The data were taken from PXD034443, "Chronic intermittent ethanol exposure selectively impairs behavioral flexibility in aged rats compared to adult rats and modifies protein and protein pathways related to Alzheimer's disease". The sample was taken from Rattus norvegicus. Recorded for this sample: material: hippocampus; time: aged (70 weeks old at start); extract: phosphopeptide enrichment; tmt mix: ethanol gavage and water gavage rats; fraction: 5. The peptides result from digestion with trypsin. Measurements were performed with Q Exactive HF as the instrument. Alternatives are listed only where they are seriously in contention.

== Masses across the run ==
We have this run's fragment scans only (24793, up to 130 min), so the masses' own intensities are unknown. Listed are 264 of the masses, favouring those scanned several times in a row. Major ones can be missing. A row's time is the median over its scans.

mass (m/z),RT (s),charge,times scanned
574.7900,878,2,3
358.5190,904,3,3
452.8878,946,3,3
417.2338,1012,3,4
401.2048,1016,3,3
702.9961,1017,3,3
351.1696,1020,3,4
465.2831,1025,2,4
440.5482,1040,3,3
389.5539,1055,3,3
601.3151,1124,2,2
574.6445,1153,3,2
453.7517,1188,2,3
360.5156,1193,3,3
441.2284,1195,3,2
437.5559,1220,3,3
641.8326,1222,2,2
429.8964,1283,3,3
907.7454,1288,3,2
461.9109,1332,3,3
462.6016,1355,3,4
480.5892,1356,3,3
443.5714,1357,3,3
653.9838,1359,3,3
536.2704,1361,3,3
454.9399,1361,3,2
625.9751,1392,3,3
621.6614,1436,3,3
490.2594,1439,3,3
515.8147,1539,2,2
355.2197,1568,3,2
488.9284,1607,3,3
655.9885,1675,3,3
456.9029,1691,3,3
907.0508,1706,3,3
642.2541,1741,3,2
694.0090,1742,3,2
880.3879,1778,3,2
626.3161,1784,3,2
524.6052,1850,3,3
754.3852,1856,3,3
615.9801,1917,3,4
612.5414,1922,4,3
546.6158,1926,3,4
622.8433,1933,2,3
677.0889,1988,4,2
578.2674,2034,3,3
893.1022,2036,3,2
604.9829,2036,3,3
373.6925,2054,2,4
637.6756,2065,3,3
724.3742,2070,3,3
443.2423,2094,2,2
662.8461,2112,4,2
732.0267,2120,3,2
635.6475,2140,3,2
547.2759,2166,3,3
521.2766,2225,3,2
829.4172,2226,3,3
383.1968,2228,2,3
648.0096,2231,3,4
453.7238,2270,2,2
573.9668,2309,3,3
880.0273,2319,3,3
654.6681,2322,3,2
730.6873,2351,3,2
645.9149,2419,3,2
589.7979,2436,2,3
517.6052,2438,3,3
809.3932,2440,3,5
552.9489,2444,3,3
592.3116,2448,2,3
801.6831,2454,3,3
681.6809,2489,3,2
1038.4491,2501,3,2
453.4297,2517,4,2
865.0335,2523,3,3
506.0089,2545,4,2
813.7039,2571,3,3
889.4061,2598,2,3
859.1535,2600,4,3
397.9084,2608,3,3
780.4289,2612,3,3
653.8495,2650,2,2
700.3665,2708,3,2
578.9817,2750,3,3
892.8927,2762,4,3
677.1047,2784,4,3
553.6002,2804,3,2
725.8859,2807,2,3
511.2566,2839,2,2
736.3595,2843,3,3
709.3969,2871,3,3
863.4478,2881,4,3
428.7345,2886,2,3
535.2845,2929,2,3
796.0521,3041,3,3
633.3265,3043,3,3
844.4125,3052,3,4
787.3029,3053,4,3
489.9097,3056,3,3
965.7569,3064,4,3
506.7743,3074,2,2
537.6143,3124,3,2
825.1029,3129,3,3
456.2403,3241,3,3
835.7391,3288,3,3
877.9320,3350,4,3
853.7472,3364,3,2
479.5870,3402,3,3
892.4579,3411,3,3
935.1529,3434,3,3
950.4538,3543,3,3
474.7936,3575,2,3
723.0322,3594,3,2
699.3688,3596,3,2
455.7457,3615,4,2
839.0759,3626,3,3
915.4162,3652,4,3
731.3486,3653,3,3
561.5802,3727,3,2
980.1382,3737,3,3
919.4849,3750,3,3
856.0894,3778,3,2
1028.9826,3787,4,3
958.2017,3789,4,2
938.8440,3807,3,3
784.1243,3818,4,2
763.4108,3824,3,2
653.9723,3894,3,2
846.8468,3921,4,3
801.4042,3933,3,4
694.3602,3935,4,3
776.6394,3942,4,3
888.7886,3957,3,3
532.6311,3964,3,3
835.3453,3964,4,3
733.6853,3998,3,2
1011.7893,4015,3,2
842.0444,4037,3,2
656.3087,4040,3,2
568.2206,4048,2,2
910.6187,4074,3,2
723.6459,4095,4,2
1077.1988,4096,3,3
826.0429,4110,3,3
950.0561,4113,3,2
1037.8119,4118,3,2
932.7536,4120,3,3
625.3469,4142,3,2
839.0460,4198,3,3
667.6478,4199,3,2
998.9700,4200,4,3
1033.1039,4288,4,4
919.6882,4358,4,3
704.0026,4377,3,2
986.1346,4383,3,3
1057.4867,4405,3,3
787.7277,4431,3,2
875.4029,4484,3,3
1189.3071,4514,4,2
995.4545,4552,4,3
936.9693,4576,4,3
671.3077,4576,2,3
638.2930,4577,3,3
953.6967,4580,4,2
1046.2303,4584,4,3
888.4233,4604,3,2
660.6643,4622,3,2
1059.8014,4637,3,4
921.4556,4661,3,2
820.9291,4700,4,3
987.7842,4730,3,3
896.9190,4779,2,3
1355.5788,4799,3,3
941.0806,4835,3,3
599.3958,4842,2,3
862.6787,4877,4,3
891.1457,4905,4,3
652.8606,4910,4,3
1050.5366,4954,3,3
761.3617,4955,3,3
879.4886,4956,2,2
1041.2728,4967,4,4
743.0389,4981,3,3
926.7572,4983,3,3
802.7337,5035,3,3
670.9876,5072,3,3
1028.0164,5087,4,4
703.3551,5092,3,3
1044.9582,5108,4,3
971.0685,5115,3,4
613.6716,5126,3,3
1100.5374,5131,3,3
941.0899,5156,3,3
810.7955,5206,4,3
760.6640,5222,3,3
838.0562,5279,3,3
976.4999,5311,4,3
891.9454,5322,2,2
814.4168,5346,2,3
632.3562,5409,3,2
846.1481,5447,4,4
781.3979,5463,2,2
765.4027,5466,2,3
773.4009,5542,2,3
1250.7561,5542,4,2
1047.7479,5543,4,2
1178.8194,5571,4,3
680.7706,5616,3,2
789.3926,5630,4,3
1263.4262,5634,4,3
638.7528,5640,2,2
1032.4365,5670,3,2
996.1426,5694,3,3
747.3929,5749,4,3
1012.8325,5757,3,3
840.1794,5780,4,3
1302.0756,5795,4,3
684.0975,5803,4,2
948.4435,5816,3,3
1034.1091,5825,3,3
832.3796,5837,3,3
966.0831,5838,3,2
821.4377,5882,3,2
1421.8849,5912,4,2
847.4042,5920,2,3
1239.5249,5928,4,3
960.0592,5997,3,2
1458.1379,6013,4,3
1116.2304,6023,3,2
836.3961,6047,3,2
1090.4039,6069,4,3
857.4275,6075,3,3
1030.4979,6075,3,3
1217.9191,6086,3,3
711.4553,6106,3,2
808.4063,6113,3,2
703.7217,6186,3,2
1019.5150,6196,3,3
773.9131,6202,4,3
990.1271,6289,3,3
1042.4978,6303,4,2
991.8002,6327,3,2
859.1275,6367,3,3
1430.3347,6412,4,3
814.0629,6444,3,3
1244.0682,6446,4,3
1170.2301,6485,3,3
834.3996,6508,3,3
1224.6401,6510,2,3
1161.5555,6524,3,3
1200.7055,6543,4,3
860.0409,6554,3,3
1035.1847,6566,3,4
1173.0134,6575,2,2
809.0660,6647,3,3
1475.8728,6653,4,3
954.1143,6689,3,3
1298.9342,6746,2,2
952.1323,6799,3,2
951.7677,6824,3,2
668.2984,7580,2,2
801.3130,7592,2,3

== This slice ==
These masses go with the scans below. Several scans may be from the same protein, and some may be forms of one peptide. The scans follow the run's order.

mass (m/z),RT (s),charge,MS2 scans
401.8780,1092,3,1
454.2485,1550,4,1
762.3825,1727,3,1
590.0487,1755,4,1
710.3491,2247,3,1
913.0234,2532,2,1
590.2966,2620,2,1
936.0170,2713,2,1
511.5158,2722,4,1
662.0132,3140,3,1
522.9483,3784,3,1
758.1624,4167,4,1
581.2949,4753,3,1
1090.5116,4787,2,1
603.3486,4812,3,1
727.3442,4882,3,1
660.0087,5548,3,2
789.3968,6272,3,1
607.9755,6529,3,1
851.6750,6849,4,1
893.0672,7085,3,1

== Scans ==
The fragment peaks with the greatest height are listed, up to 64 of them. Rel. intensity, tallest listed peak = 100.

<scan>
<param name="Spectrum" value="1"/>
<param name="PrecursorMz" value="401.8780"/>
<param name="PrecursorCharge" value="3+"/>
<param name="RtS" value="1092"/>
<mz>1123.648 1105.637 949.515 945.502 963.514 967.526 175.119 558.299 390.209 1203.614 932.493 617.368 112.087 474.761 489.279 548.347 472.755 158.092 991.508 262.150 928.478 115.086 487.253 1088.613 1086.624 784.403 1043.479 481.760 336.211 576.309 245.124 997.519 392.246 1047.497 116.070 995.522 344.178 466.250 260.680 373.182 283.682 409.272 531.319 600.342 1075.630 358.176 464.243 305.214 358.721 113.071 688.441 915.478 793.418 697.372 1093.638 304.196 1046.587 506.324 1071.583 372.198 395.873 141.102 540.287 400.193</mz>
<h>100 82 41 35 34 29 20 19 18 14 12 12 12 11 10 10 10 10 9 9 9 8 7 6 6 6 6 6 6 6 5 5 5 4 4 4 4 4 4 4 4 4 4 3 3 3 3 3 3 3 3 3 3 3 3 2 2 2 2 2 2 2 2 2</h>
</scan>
Assignments:
m/z 175.119: y1
m/z 558.299: y5-H3PO4
m/z 390.209: y3
m/z 1203.614: precursor
m/z 617.368: b3-H3PO4
m/z 112.087: immonium R-NH3
m/z 489.279: y4
m/z 548.347: b2
m/z 158.092: y1-NH3
m/z 262.150: y2
m/z 245.124: y2-NH3
m/z 392.246: b1
m/z 373.182: y3-NH3
m/z 531.319: b2-NH3
m/z 358.176: b3++
m/z 305.214: tag ion
m/z 358.721: b4-H3PO4++
m/z 372.198: y3-H2O
m/z 395.873: precursor-H2O+++
Sequence: (tmtpro)-SRS(ph)VQSR 0.99
From: HECT and RLD domain containing E3 ubiquitin protein ligase family member 1 (Herc1, A0A0G2JTT6)

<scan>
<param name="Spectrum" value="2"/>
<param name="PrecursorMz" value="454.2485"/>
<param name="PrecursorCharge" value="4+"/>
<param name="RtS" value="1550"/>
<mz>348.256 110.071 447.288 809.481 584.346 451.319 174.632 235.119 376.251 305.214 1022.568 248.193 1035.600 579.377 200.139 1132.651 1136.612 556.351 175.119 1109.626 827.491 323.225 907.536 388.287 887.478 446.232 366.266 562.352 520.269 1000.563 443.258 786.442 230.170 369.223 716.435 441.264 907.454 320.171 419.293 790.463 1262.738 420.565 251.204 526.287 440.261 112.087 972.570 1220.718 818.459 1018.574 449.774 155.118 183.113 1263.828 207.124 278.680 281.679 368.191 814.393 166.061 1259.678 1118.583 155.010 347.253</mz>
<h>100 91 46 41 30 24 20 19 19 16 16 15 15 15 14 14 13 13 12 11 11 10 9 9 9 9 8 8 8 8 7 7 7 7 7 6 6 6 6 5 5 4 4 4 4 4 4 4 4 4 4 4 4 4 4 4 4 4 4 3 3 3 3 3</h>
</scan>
Assignments:
m/z 348.256: a1
m/z 110.071: immonium H
m/z 447.288: b2
m/z 584.346: b3
m/z 451.319: y1
m/z 235.119: int(HP)
m/z 376.251: b1
m/z 305.214: tag ion
m/z 1035.600: y6-H3PO4
m/z 579.377: y2
m/z 1132.651: y7-H3PO4
m/z 556.351: a3
m/z 887.478: b6-H3PO4
m/z 562.352: y2-NH3
m/z 1000.563: b7-H3PO4
m/z 716.435: y3
m/z 419.293: a2
m/z 790.463: a5
m/z 818.459: b5
m/z 449.774: y5-H3PO4++
m/z 207.124: int(HP-CO)
m/z 281.679: y2-NH3++
Sequence: (tmtpro)-AAHPHS(ph)LHQK(tmtpro) 0.99
From: Golgi-associated PDZ and coiled-coil motif-containing protein (Gopc, A0A8I5ZTW6)

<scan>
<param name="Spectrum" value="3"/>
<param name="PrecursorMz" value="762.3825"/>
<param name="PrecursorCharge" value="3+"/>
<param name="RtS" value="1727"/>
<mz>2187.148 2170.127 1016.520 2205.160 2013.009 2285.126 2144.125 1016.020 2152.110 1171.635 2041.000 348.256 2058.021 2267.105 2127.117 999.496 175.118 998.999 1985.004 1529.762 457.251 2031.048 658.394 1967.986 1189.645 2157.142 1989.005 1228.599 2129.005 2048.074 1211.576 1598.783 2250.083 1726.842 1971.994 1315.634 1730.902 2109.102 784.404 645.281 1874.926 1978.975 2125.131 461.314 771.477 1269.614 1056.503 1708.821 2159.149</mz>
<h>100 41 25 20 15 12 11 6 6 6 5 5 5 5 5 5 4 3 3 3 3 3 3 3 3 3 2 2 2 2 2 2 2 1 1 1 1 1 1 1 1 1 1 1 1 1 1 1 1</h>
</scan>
Assignments:
m/z 1016.520: y9
m/z 2285.126: precursor
m/z 1171.635: b8-H3PO4
m/z 999.496: y9-NH3
m/z 175.118: y1
m/z 1529.762: y14
m/z 457.251: y4
m/z 658.394: b3-H3PO4
m/z 1228.599: y11
m/z 1211.576: y11-NH3
m/z 1598.783: y15-H3PO4
m/z 1726.842: y16-H3PO4
m/z 1315.634: y12
m/z 1730.902: b13-H3PO4
m/z 784.404: y7-NH3
m/z 1978.975: b15-H2O
m/z 461.314: b1
m/z 771.477: b4-H3PO4
m/z 1269.614: b8
Sequence: (tmtpro)-RQS(ph)LTSPDSQSTRPANR 0.95
From: HECT and RLD domain containing E3 ubiquitin protein ligase family member 1 (Herc1, A0A0G2JTT6)

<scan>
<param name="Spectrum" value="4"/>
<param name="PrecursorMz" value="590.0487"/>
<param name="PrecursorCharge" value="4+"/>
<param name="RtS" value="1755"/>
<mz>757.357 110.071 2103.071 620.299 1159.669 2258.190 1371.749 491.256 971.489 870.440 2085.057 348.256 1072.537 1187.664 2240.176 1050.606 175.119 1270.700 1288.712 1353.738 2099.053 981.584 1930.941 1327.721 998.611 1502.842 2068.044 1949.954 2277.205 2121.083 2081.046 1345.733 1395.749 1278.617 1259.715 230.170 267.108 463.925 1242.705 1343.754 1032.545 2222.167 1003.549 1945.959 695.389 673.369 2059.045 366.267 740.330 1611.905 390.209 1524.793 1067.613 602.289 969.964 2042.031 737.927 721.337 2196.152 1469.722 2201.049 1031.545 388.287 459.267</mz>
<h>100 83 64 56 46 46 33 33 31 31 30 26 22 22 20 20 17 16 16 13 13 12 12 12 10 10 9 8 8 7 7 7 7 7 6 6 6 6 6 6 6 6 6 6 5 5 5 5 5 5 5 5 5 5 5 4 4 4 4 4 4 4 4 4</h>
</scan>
Assignments:
m/z 757.357: y6
m/z 110.071: immonium H
m/z 620.299: y5
m/z 491.256: y4
m/z 971.489: y8
m/z 870.440: y7
m/z 1072.537: y9
m/z 1187.664: b5-H3PO4
m/z 1050.606: b4-H3PO4
m/z 175.119: y1
m/z 1288.712: b6-H3PO4
m/z 981.584: b3
m/z 1502.842: b8-H3PO4
m/z 1949.954: b11-H2O
m/z 1278.617: y11-H3PO4
m/z 267.108: int(HE)
m/z 695.389: b7-H3PO4++
m/z 740.330: y6-NH3
m/z 390.209: y3
m/z 602.289: y5-H2O
m/z 1469.722: b7-H2O
Sequence: (tmtpro)-K(tmtpro)EDS(ph)HTTLHETTNR 0.99
From: Phospholipid phosphatase 1 (Plpp1, O08564)

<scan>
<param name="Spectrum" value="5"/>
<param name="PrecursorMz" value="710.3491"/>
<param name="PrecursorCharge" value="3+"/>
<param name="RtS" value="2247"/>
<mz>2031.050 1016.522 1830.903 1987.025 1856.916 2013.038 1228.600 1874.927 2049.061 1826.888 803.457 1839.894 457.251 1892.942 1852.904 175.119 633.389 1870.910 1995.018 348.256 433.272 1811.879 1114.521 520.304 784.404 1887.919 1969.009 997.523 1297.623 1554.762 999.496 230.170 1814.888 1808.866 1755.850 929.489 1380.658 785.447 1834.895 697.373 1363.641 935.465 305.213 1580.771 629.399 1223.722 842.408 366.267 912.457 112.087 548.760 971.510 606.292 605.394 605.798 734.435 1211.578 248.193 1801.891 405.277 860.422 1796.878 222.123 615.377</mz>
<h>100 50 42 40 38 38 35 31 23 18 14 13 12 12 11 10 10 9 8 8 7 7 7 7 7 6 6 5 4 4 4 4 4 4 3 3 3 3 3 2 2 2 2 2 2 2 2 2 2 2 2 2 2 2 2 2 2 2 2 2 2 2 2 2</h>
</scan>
Compared with scan 3, the neutral mass is about 156.10 Da lighter. Recurring here: scan 3's y1, y4, y9 and y11.
Assignments:
m/z 1016.522: y9
m/z 1228.600: y11
m/z 803.457: b5-H3PO4
m/z 457.251: y4
m/z 175.119: y1
m/z 633.389: b3
m/z 433.272: b1
m/z 1114.521: y10-NH3
m/z 520.304: b2
m/z 784.404: y7-NH3
m/z 1297.623: y12-H3PO4
m/z 999.496: y9-NH3
m/z 929.489: y8
m/z 697.373: y6-NH3
m/z 305.213: tag ion
m/z 912.457: y8-NH3
m/z 112.087: immonium R-NH3
m/z 606.292: y11-NH3++
m/z 605.394: a3
m/z 605.798: y11-H2O++
m/z 734.435: b4
m/z 1211.578: y11-NH3
m/z 405.277: a1
m/z 615.377: b3-H2O
Sequence: (tmtpro)-QSLTS(ph)PDSQSTRPANR 0.99
From: HECT and RLD domain containing E3 ubiquitin protein ligase family member 1 (Herc1, A0A0G2JTT6)

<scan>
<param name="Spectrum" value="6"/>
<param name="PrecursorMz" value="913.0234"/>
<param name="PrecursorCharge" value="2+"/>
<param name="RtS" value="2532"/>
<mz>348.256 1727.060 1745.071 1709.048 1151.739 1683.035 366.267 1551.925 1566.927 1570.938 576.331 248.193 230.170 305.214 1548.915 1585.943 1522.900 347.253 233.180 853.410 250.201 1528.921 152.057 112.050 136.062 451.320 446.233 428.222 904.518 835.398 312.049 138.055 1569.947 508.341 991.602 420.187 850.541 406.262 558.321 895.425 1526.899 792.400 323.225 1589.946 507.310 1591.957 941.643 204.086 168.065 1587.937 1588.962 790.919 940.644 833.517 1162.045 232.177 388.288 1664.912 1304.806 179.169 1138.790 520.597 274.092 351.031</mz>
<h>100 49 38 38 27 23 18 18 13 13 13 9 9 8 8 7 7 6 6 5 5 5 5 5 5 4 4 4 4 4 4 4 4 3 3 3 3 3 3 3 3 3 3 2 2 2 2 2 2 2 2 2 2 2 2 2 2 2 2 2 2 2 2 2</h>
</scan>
Assignments:
m/z 1151.739: y5
m/z 576.331: b3-H3PO4
m/z 305.214: tag ion
m/z 451.320: y1
m/z 904.518: precursor-NH3++
m/z 508.341: y2
m/z 406.262: b1
m/z 507.310: b2
m/z 941.643: y3 13C
m/z 940.644: y3
Sequence: (tmtpro)-TTS(ph)PNK(tmtpro)GK(tmtpro) 0.90
From: Cold shock domain-containing protein E1 (Csde1, P18395)

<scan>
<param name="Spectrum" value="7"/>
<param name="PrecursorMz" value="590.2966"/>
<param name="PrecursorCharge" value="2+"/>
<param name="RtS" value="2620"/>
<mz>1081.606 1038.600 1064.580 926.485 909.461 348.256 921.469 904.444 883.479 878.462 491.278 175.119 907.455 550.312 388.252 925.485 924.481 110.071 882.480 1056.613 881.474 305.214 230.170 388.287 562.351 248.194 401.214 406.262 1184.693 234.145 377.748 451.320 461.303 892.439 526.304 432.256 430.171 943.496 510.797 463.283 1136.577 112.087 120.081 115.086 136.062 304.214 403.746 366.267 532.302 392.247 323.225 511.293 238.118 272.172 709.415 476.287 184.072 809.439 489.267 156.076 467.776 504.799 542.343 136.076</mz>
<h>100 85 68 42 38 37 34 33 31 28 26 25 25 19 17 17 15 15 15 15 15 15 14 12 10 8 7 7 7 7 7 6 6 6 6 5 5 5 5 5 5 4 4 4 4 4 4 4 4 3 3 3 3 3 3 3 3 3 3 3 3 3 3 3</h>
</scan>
Assignments: none
Sequence: no confident match

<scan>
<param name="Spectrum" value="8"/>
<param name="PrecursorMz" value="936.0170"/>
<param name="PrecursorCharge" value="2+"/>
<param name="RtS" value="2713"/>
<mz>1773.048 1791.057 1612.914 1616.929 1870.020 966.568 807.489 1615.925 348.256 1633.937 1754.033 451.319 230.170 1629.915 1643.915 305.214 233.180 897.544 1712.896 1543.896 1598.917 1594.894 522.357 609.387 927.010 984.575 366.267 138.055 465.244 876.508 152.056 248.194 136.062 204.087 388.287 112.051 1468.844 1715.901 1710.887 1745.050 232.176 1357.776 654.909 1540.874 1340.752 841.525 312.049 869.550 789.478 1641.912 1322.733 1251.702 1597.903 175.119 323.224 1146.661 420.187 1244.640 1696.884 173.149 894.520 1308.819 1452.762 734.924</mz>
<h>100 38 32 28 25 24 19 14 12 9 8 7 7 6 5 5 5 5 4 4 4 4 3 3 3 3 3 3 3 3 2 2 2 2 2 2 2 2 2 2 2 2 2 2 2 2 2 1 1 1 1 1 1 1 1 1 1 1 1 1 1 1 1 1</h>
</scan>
Assignments:
m/z 966.568: b3-H3PO4
m/z 807.489: y5
m/z 451.319: y1
m/z 305.214: tag ion
m/z 897.544: b2
m/z 522.357: y2
m/z 609.387: y3
m/z 927.010: precursor-H2O++
m/z 465.244: b1
m/z 876.508: y6-H3PO4
m/z 654.909: y7-H3PO4++
m/z 869.550: a2
m/z 789.478: y5-H2O
m/z 1322.733: b7-H3PO4
m/z 1251.702: b6-H3PO4
m/z 1244.640: b5-H2O
m/z 1308.819: y7-H3PO4
Sequence: (tmtpro)-C(cam)K(tmtpro)S(ph)PTSAK(tmtpro) 0.99
From: a variant or close relative of Syntaxin-binding protein 5 (Stxbp5, Q9WU70)

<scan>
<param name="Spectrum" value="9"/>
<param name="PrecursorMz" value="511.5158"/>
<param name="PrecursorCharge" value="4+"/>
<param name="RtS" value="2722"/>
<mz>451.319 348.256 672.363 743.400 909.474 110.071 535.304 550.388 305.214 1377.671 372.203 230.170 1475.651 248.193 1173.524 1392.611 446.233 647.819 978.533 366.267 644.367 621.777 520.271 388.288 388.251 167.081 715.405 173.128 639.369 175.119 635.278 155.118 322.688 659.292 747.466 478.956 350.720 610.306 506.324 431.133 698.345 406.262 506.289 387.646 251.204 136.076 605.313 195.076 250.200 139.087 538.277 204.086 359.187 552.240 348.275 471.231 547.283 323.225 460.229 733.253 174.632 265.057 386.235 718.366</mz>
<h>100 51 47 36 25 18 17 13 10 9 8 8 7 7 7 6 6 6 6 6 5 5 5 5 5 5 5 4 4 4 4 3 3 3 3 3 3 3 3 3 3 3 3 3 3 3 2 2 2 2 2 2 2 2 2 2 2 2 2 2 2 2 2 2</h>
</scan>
Assignments:
m/z 451.319: y1
m/z 672.363: b3
m/z 743.400: b4
m/z 909.474: b6-H3PO4
m/z 110.071: immonium H
m/z 535.304: b2
m/z 550.388: y2
m/z 305.214: tag ion
m/z 372.203: b4++
m/z 1475.651: b12-H2O
m/z 1173.524: b8-H2O
m/z 1392.611: b11
m/z 647.819: b11-H3PO4++
m/z 644.367: a3
m/z 715.405: a4
m/z 659.292: b10-H2O++
m/z 747.466: y5-H2O
m/z 698.345: b12-H3PO4++
m/z 406.262: b1
m/z 547.283: b8-H3PO4++
m/z 265.057: int(PS(ph))
Sequence: (tmtpro)-TEHAPS(ph)PSSGGTVK(tmtpro) 0.90; alternatively (tmtpro)-TEHAPSPS(ph)SGGTVK(tmtpro) 0.10
The doubt is over which residue is modified.
From: Cyclin-dependent kinase 13 (Cdk13, A0A8I6AEX0)

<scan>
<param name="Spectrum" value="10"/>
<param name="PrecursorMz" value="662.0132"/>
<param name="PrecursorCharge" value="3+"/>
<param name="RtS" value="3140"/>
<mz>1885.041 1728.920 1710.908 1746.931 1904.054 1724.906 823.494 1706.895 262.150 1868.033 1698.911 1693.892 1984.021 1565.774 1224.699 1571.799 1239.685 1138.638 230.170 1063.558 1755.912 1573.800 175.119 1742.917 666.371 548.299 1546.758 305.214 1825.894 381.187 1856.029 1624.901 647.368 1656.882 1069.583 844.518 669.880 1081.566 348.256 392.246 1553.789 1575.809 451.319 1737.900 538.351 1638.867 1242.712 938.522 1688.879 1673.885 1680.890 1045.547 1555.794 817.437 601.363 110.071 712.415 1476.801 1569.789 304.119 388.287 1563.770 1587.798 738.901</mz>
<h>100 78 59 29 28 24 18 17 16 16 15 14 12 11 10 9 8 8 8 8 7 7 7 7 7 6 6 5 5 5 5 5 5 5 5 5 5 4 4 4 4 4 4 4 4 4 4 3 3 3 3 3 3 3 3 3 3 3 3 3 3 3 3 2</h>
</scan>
Assignments:
m/z 823.494: y4
m/z 262.150: y2
m/z 1984.021: precursor
m/z 1239.685: y8
m/z 1138.638: y7
m/z 1063.558: b8-H3PO4
m/z 175.119: y1
m/z 548.299: b3-H3PO4
m/z 305.214: tag ion
m/z 1624.901: b10-H3PO4
m/z 647.368: b4-H3PO4
m/z 669.880: y9++
m/z 392.246: b1
m/z 938.522: y5
Sequence: (tmtpro)-SS(ph)SVTSIDK(tmtpro)ESR 0.45; alternatively (tmtpro)-SSS(ph)VTSIDK(tmtpro)ESR 0.40
The doubt is over which residue is modified.
From: Syntaxin-binding protein 5 (Stxbp5, Q9WU70)

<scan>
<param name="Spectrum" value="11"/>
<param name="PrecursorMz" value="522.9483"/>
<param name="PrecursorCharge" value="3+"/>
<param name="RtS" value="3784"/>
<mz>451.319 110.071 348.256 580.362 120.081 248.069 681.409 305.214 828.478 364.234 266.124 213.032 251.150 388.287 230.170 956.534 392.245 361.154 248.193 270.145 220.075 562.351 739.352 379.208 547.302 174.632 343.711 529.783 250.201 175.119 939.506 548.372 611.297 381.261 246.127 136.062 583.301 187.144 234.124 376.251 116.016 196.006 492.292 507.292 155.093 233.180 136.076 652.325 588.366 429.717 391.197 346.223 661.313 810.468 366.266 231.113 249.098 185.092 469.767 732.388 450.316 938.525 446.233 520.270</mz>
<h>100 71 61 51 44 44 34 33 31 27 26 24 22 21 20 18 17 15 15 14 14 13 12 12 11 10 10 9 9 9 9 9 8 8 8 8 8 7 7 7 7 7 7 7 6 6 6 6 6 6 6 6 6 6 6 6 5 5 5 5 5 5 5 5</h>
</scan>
Assignments:
m/z 451.319: y1
m/z 110.071: immonium H
m/z 580.362: y2
m/z 120.081: immonium F
m/z 248.069: b2
m/z 681.409: y3
m/z 305.214: tag ion
m/z 828.478: y4
m/z 364.234: int(LLH)
m/z 266.124: int(HQ)
m/z 251.150: int(LH)
m/z 956.534: y5
m/z 361.154: b3
m/z 220.075: a2
m/z 562.351: y2-H2O
m/z 739.352: b6
m/z 379.208: int(LHQ)
m/z 547.302: y6++
m/z 939.506: y5-NH3
m/z 611.297: b5
m/z 583.301: a5
m/z 492.292: int(LLHQ)
m/z 810.468: y4-H2O
m/z 469.767: y5-H2O++
m/z 938.525: y5-H2O
Sequence: SC(cam)LLHQFTEK(tmtpro) 0.99
From: Ras-related protein Rab-14 (Rab14, P61107)

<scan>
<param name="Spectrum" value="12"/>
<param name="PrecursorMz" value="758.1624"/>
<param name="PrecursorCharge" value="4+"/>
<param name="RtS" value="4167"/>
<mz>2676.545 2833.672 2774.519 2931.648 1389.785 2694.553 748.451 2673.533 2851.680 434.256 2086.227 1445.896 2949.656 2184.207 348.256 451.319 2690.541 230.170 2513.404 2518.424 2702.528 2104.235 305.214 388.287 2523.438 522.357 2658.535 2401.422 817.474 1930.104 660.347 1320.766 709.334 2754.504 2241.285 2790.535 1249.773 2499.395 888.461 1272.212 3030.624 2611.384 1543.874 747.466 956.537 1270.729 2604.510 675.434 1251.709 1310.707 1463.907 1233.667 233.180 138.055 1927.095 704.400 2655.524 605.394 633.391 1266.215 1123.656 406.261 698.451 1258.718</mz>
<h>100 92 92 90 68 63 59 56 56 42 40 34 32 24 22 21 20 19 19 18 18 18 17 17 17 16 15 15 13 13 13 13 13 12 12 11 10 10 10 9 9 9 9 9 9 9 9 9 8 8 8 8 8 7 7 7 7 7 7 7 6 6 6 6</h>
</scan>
Assignments: none
Sequence: none found

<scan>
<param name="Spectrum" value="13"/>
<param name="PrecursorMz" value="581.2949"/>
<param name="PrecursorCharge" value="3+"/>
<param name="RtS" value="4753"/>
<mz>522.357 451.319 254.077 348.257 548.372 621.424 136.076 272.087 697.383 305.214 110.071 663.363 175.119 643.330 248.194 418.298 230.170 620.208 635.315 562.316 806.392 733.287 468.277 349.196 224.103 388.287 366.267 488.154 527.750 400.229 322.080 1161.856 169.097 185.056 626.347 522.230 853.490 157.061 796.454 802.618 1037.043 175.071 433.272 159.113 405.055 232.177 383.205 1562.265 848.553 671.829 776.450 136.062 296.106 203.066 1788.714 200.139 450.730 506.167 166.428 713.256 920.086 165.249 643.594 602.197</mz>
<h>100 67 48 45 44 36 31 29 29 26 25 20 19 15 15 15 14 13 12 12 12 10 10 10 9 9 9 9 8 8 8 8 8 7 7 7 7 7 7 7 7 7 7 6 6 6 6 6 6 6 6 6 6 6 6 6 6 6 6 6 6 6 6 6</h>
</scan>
Assignments:
m/z 136.076: immonium Y
m/z 305.214: tag ion
m/z 663.363: b4
m/z 175.119: y1
m/z 643.330: y5
m/z 562.316: b3
m/z 806.392: y6
m/z 400.229: y3
m/z 433.272: b2
m/z 383.205: y3-NH3
m/z 776.450: b5
Sequence: (tmtpro)-GAETLC(cam)YGWPQR 0.90
From: Pleckstrin and Sec7 domain containing (Psd, A0A8I6GKK2)

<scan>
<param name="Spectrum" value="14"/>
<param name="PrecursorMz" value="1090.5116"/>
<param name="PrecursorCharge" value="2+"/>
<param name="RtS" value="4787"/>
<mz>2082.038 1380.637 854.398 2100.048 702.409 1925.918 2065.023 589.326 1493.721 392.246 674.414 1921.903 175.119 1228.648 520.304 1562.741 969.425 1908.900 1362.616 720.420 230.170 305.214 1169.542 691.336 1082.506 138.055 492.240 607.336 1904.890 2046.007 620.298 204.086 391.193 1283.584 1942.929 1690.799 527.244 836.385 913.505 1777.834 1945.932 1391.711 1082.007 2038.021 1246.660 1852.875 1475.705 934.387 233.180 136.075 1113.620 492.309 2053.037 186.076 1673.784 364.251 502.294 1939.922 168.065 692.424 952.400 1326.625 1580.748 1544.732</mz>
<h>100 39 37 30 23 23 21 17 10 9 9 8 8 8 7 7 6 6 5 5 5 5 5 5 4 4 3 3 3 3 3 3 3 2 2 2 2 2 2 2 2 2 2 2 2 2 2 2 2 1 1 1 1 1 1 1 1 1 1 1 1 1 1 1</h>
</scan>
Assignments:
m/z 1380.637: y12
m/z 854.398: y7
m/z 702.409: b4-H3PO4
m/z 589.326: b3-H3PO4
m/z 1493.721: y13
m/z 392.246: b1
m/z 175.119: y1
m/z 1228.648: b9-H3PO4
m/z 520.304: b2
m/z 1562.741: y14-H3PO4
m/z 969.425: y8
m/z 1362.616: y12-H2O
m/z 305.214: tag ion
m/z 1169.542: y10
m/z 691.336: y6
m/z 1082.506: y9
m/z 492.240: y4
m/z 620.298: y5
m/z 391.193: y3
m/z 1283.584: y11
m/z 1690.799: y15-H3PO4
m/z 527.244: int(PNSLD)
m/z 836.385: y7-H2O
m/z 913.505: b6-H3PO4
m/z 1391.711: b10-H3PO4
m/z 1082.007: precursor-NH3++
m/z 1475.705: y13-H2O
m/z 136.075: immonium Y
m/z 1113.620: b8-H3PO4
m/z 492.309: a2
m/z 364.251: a1
m/z 502.294: b2-H2O
m/z 952.400: y8-NH3
m/z 1326.625: b9
Sequence: (tmtpro)-SQS(ph)LPNSLDYAQTSER 0.99
From: Regulator of microtubule dynamics protein 3 (Rmdn3, Q66H15)

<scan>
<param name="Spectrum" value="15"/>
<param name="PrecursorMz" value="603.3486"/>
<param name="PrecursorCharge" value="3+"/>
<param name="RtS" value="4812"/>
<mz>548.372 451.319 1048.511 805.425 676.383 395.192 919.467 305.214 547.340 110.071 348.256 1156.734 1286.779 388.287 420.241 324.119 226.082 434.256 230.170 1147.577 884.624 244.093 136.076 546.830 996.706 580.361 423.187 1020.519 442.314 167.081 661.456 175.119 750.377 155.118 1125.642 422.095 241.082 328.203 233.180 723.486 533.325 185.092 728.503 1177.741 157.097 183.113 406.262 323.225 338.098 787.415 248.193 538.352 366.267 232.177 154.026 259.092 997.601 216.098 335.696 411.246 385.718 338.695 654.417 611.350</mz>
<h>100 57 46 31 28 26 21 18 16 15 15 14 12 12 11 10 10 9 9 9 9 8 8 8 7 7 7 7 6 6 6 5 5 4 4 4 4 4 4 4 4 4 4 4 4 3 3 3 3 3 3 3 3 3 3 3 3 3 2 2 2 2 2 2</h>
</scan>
Assignments:
m/z 548.372: y2
m/z 451.319: y1
m/z 1048.511: b6
m/z 805.425: b4
m/z 676.383: b3
m/z 919.467: b5
m/z 305.214: tag ion
m/z 547.340: b2
m/z 226.082: int(EN-H2O)
m/z 434.256: b1
m/z 1147.577: b7
m/z 244.093: int(EN)
m/z 1020.519: a6
m/z 661.456: y3
m/z 241.082: int(EE-H2O)
m/z 406.262: a1
m/z 787.415: b4-H2O
m/z 259.092: int(EE)
m/z 216.098: int(EN-CO)
Sequence: (tmtpro)-ELEENEVIPK(tmtpro) 0.99
From: Syndecan-4 (Sdc4, P34901)

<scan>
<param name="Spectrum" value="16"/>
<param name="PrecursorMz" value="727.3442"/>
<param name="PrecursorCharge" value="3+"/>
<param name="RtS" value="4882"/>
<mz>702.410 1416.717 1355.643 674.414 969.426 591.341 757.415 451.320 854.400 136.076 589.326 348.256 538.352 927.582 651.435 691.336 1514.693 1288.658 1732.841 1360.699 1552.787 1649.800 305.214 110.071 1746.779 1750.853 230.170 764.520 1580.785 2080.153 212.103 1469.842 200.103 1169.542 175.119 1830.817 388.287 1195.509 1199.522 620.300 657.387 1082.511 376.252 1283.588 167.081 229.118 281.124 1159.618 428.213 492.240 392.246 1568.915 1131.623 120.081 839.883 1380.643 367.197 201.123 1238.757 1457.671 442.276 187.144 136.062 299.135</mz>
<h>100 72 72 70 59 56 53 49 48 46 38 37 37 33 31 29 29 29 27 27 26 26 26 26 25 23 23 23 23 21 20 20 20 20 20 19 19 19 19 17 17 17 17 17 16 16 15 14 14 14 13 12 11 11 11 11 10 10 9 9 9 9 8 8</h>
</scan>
The same neutral mass as scan 14, in a different charge state, but 2 min later. Recurring here: scan 14's y5, y6, y7, y8, y9, y10, y11 and y12.
Assignments:
m/z 702.410: b4-H3PO4
m/z 969.426: y8
m/z 854.400: y7
m/z 136.076: immonium Y
m/z 589.326: b3-H3PO4
m/z 691.336: y6
m/z 305.214: tag ion
m/z 1169.542: y10
m/z 175.119: y1
m/z 620.300: y5
m/z 1082.511: y9
m/z 1283.588: y11
m/z 281.124: int(PNS-H2O)
m/z 492.240: y4
m/z 392.246: b1
m/z 1380.643: y12
m/z 299.135: int(PNS)
Sequence: (tmtpro)-SQS(ph)LPNSLDYAQTSER 0.98
From: Regulator of microtubule dynamics protein 3 (Rmdn3, Q66H15)

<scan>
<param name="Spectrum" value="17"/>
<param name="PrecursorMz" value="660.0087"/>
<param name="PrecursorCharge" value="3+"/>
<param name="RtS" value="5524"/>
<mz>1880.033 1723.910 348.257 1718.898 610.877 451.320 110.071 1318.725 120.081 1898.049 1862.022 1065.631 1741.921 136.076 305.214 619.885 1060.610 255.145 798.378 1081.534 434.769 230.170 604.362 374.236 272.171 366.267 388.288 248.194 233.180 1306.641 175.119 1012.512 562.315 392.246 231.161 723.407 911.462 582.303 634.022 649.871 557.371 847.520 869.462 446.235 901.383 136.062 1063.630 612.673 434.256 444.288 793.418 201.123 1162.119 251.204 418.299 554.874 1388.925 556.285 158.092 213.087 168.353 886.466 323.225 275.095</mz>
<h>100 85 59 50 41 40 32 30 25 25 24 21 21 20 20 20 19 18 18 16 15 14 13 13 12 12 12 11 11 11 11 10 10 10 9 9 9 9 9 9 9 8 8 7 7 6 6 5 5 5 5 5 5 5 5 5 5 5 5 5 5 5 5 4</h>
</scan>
Assignments:
m/z 120.081: immonium F
m/z 136.076: immonium Y
m/z 305.214: tag ion
m/z 255.145: y2-NH3
m/z 798.378: y6
m/z 1081.534: y9-H3PO4
m/z 434.769: b5-H3PO4++
m/z 272.171: y2
m/z 1306.641: y11-H3PO4
m/z 175.119: y1
m/z 1012.512: y8
m/z 231.161: b1++
m/z 723.407: b10-H3PO4++
m/z 911.462: y7
m/z 582.303: y4
m/z 649.871: b9-H3PO4++
m/z 557.371: b2-NH3
m/z 158.092: y1-NH3
Sequence: (tmtpro)-RIPQS(ph)TLSEFYPR 0.99
From: V-type proton ATPase subunit B, brain isoform (Atp6v1b2, P62815)

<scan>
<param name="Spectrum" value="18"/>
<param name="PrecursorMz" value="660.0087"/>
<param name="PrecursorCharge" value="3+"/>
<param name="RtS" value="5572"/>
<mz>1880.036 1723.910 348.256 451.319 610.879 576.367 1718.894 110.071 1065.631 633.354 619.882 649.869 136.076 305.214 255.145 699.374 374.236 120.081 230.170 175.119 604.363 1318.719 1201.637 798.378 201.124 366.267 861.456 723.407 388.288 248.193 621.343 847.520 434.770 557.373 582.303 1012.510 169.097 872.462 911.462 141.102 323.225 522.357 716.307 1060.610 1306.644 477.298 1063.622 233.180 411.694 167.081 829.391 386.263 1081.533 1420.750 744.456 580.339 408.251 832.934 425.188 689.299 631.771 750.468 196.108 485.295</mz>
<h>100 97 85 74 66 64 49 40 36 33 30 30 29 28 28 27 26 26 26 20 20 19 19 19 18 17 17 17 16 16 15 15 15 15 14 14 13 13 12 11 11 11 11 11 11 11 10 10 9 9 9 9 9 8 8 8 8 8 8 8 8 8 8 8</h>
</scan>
Same precursor as scan 17. The peaks in common include that scan's y1, y4, y6, y7 and y8.
Assignments:
m/z 649.869: b9-H3PO4++
m/z 136.076: immonium Y
m/z 305.214: tag ion
m/z 255.145: y2-NH3
m/z 120.081: immonium F
m/z 175.119: y1
m/z 798.378: y6
m/z 723.407: b10-H3PO4++
m/z 434.770: b5-H3PO4++
m/z 557.373: b2-NH3
m/z 582.303: y4
m/z 1012.510: y8
m/z 911.462: y7
m/z 1306.644: y11-H3PO4
m/z 1081.533: y9-H3PO4
m/z 485.295: b6-H3PO4++
Sequence: (tmtpro)-RIPQS(ph)TLSEFYPR 0.99
From: V-type proton ATPase subunit B, brain isoform (Atp6v1b2, P62815)

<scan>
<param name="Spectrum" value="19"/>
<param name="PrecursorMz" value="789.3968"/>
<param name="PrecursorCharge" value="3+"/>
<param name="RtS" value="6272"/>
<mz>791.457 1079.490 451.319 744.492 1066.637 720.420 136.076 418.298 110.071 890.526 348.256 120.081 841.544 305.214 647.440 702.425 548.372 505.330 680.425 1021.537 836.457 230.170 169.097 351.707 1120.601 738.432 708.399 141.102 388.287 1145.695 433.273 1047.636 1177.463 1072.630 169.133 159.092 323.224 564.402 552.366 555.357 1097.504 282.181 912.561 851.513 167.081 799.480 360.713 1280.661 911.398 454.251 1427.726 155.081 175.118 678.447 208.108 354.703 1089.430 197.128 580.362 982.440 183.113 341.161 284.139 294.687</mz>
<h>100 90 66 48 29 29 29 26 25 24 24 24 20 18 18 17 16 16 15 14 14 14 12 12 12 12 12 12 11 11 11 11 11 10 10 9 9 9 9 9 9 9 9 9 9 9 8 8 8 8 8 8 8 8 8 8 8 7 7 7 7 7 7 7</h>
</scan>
Assignments:
m/z 791.457: b5
m/z 1079.490: y9-H3PO4
m/z 720.420: b4
m/z 136.076: immonium Y
m/z 890.526: b6
m/z 120.081: immonium F
m/z 305.214: tag ion
m/z 505.330: b2
m/z 1177.463: y9
m/z 1072.630: b8-H2O
m/z 911.398: y7-H3PO4
m/z 175.118: y1
m/z 982.440: y8-H3PO4
Sequence: (tmtpro)-TVTNAVVTVPAYFNDS(ph)QR 0.90
From: Heat shock cognate 71 kDa protein (Hspa8, P63018)

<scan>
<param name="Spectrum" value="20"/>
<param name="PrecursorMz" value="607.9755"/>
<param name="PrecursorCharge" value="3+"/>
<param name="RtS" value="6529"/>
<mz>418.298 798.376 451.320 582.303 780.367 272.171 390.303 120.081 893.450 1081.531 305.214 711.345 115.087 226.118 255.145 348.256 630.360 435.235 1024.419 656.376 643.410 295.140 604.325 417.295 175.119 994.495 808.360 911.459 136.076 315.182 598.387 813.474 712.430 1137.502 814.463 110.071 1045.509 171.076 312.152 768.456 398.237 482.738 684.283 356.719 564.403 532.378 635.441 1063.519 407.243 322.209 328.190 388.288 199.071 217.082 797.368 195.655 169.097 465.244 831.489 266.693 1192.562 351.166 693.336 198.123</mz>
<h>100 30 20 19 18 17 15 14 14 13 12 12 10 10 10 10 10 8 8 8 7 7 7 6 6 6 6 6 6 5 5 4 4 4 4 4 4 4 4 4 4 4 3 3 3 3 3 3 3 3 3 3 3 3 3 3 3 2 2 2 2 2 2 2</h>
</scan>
Relative to scan 17, this peptide measures about 156.10 Da lighter. Shared peaks include that scan's y1, y2, y4 and y6.
Assignments:
m/z 418.298: b1
m/z 798.376: y6
m/z 582.303: y4
m/z 780.367: y6-H2O
m/z 272.171: y2
m/z 390.303: a1
m/z 120.081: immonium F
m/z 893.450: b5-H2O
m/z 1081.531: y9-H3PO4
m/z 305.214: tag ion
m/z 711.345: y5
m/z 226.118: int(PQ)
m/z 255.145: y2-NH3
m/z 435.235: y3
m/z 643.410: b3
m/z 175.119: y1
m/z 994.495: y8-H2O
m/z 911.459: b5
m/z 136.076: immonium Y
m/z 813.474: b5-H3PO4
m/z 712.430: b4-H3PO4
m/z 199.071: int(SE-H2O)
m/z 217.082: int(SE)
m/z 693.336: y5-H2O
m/z 198.123: int(PQ-CO)
Sequence: (tmtpro)-IPQS(ph)TLSEFYPR 0.70; alternatively (tmtpro)-IPQST(ph)LSEFYPR 0.15; alternatively (tmtpro)-IPQSTLS(ph)EFYPR 0.10
The doubt is over which residue is modified.
From: V-type proton ATPase subunit B, brain isoform (Atp6v1b2, P62815)

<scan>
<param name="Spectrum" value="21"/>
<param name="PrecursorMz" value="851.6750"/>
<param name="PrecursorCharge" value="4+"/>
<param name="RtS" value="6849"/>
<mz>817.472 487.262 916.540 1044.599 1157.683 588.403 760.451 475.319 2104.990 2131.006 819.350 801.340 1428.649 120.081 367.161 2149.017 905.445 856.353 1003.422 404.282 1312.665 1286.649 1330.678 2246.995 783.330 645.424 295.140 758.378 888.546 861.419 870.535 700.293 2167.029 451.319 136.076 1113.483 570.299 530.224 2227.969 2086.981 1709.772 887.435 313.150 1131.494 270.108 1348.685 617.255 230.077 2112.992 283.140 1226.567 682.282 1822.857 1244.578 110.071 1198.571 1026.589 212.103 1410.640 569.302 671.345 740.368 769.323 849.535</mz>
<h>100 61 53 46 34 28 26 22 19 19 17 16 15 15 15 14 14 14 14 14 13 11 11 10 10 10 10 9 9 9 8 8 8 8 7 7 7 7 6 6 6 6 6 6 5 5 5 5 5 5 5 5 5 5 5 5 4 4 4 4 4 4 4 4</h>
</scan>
Assignments:
m/z 817.472: b6
m/z 487.262: y5
m/z 916.540: b7
m/z 1044.599: b8
m/z 1157.683: b9
m/z 588.403: b3
m/z 760.451: b5
m/z 475.319: b2
m/z 1428.649: y14
m/z 120.081: immonium F
m/z 367.161: int(PPGD)
m/z 2149.017: y22-H3PO4
m/z 905.445: y9-H3PO4
m/z 856.353: y8
m/z 1003.422: y9
m/z 404.282: b1
m/z 1330.678: y14-H3PO4
m/z 2246.995: y22
m/z 645.424: b4
m/z 758.378: y8-H3PO4
m/z 888.546: a7
m/z 136.076: immonium Y
m/z 570.299: y6-H3PO4
m/z 530.224: int(PPGDY)
m/z 313.150: int(TPGG)
m/z 270.108: int(PGD)
m/z 617.255: int(PPGDYS)
m/z 230.077: int(GDG)
m/z 1244.578: y24++
m/z 1026.589: b8-H2O
m/z 212.103: int(PGG)
m/z 1410.640: y14-H2O
m/z 671.345: y7-H3PO4
m/z 769.323: y7
Sequence: (tmtpro)-VALGDGVQLPPGDYSTTPGGTLFSTT(ph)PGGTR 0.95
From: Eukaryotic translation initiation factor 4E-binding protein 1 (Eif4ebp1, Q62622)

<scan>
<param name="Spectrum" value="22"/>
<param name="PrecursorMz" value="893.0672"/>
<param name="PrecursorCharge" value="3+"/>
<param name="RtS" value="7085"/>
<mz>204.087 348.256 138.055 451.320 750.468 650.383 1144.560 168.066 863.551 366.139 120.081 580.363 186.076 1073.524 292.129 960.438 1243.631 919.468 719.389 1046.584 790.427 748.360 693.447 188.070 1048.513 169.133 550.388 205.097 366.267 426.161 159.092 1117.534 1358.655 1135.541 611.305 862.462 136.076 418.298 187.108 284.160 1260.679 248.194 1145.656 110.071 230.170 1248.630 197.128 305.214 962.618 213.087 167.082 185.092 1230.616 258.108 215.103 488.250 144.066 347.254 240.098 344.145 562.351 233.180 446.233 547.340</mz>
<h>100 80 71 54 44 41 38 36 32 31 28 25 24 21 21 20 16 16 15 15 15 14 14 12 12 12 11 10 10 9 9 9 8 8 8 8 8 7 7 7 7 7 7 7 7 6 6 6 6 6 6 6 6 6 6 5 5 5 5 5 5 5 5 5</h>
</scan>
Assignments:
m/z 120.081: immonium F
m/z 292.129: y2
m/z 919.468: b6
m/z 719.389: b4
m/z 790.427: b5
m/z 1048.513: b7
m/z 205.097: y1
m/z 159.092: immonium W
m/z 1117.534: b8-H2O
m/z 1135.541: b8
m/z 418.298: b1
m/z 1248.630: b9
m/z 305.214: tag ion
m/z 1230.616: b9-H2O
m/z 488.250: y4
m/z 547.340: b2
Sequence: (tmtpro)-LEGDAEESLGSPSDPSFS(ph)PVSW 0.45; alternatively (tmtpro)-LEGDAEESLGS(ph)PSDPSFSPVSW 0.35; alternatively (tmtpro)-LEGDAEESLGSPSDPS(ph)FSPVSW 0.10; alternatively (tmtpro)-LEGDAEESLGSPS(ph)DPSFSPVSW 0.05
The doubt is over which residue is modified.
From: HECT and RLD domain containing E3 ubiquitin protein ligase family member 1 (Herc1, A0A0G2JTT6)

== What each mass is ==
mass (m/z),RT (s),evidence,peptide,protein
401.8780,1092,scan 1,(tmtpro)-SRS(ph)VQSR,Herc1
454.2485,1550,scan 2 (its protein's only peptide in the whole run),(tmtpro)-AAHPHS(ph)LHQK(tmtpro),Gopc (rests on one peptide)
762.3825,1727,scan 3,(tmtpro)-RQS(ph)LTSPDSQSTRPANR,Herc1
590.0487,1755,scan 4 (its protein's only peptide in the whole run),(tmtpro)-K(tmtpro)EDS(ph)HTTLHETTNR,Plpp1 (rests on one peptide)
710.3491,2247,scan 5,(tmtpro)-QSLTS(ph)PDSQSTRPANR,Herc1
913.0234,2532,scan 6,(tmtpro)-TTS(ph)PNK(tmtpro)GK(tmtpro),Csde1
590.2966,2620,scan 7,unknown,-
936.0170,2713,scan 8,(tmtpro)-C(cam)K(tmtpro)S(ph)PTSAK(tmtpro),a variant or close relative of Stxbp5
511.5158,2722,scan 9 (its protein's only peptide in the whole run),(tmtpro)-TEHAPS(ph)PSSGGTVK(tmtpro) (site uncertain),Cdk13 (rests on one peptide)
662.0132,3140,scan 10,(tmtpro)-SS(ph)SVTSIDK(tmtpro)ESR (site uncertain),Stxbp5
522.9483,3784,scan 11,SC(cam)LLHQFTEK(tmtpro),Rab14
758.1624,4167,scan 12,unknown,-
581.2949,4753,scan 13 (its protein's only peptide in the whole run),(tmtpro)-GAETLC(cam)YGWPQR,Psd (rests on one peptide)
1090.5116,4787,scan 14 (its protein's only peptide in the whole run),(tmtpro)-SQS(ph)LPNSLDYAQTSER,Rmdn3 (rests on one peptide)
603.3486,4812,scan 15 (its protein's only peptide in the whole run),(tmtpro)-ELEENEVIPK(tmtpro),Sdc4 (rests on one peptide)
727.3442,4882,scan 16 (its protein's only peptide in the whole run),(tmtpro)-SQS(ph)LPNSLDYAQTSER,Rmdn3 (rests on one peptide)
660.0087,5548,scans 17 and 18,(tmtpro)-RIPQS(ph)TLSEFYPR,Atp6v1b2
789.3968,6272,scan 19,(tmtpro)-TVTNAVVTVPAYFNDS(ph)QR,Hspa8
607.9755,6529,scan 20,(tmtpro)-IPQS(ph)TLSEFYPR (site uncertain),Atp6v1b2
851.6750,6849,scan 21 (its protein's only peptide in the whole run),(tmtpro)-VALGDGVQLPPGDYSTTPGGTLFSTT(ph)PGGTR,Eif4ebp1 (rests on one peptide)
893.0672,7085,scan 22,(tmtpro)-LEGDAEESLGSPSDPSFS(ph)PVSW (site uncertain),Herc1

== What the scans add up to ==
- Scans 1, 3, 5 and 22: 4 peptides of HECT and RLD domain containing E3 ubiquitin protein ligase family member 1 (Herc1, A0A0G2JTT6). These scans cover residues 2256-2262, 2716-2732 and 3481-3502 of its 4869 residues.
- Scans 8 and 10: 2 peptides of Syntaxin-binding protein 5 (Stxbp5, Q9WU70) or of its close relatives.
- Scans 17, 18 and 20: 2 peptides of V-type proton ATPase subunit B, brain isoform (Atp6v1b2, P62815). These scans cover residues 494-506 of its 511 residues.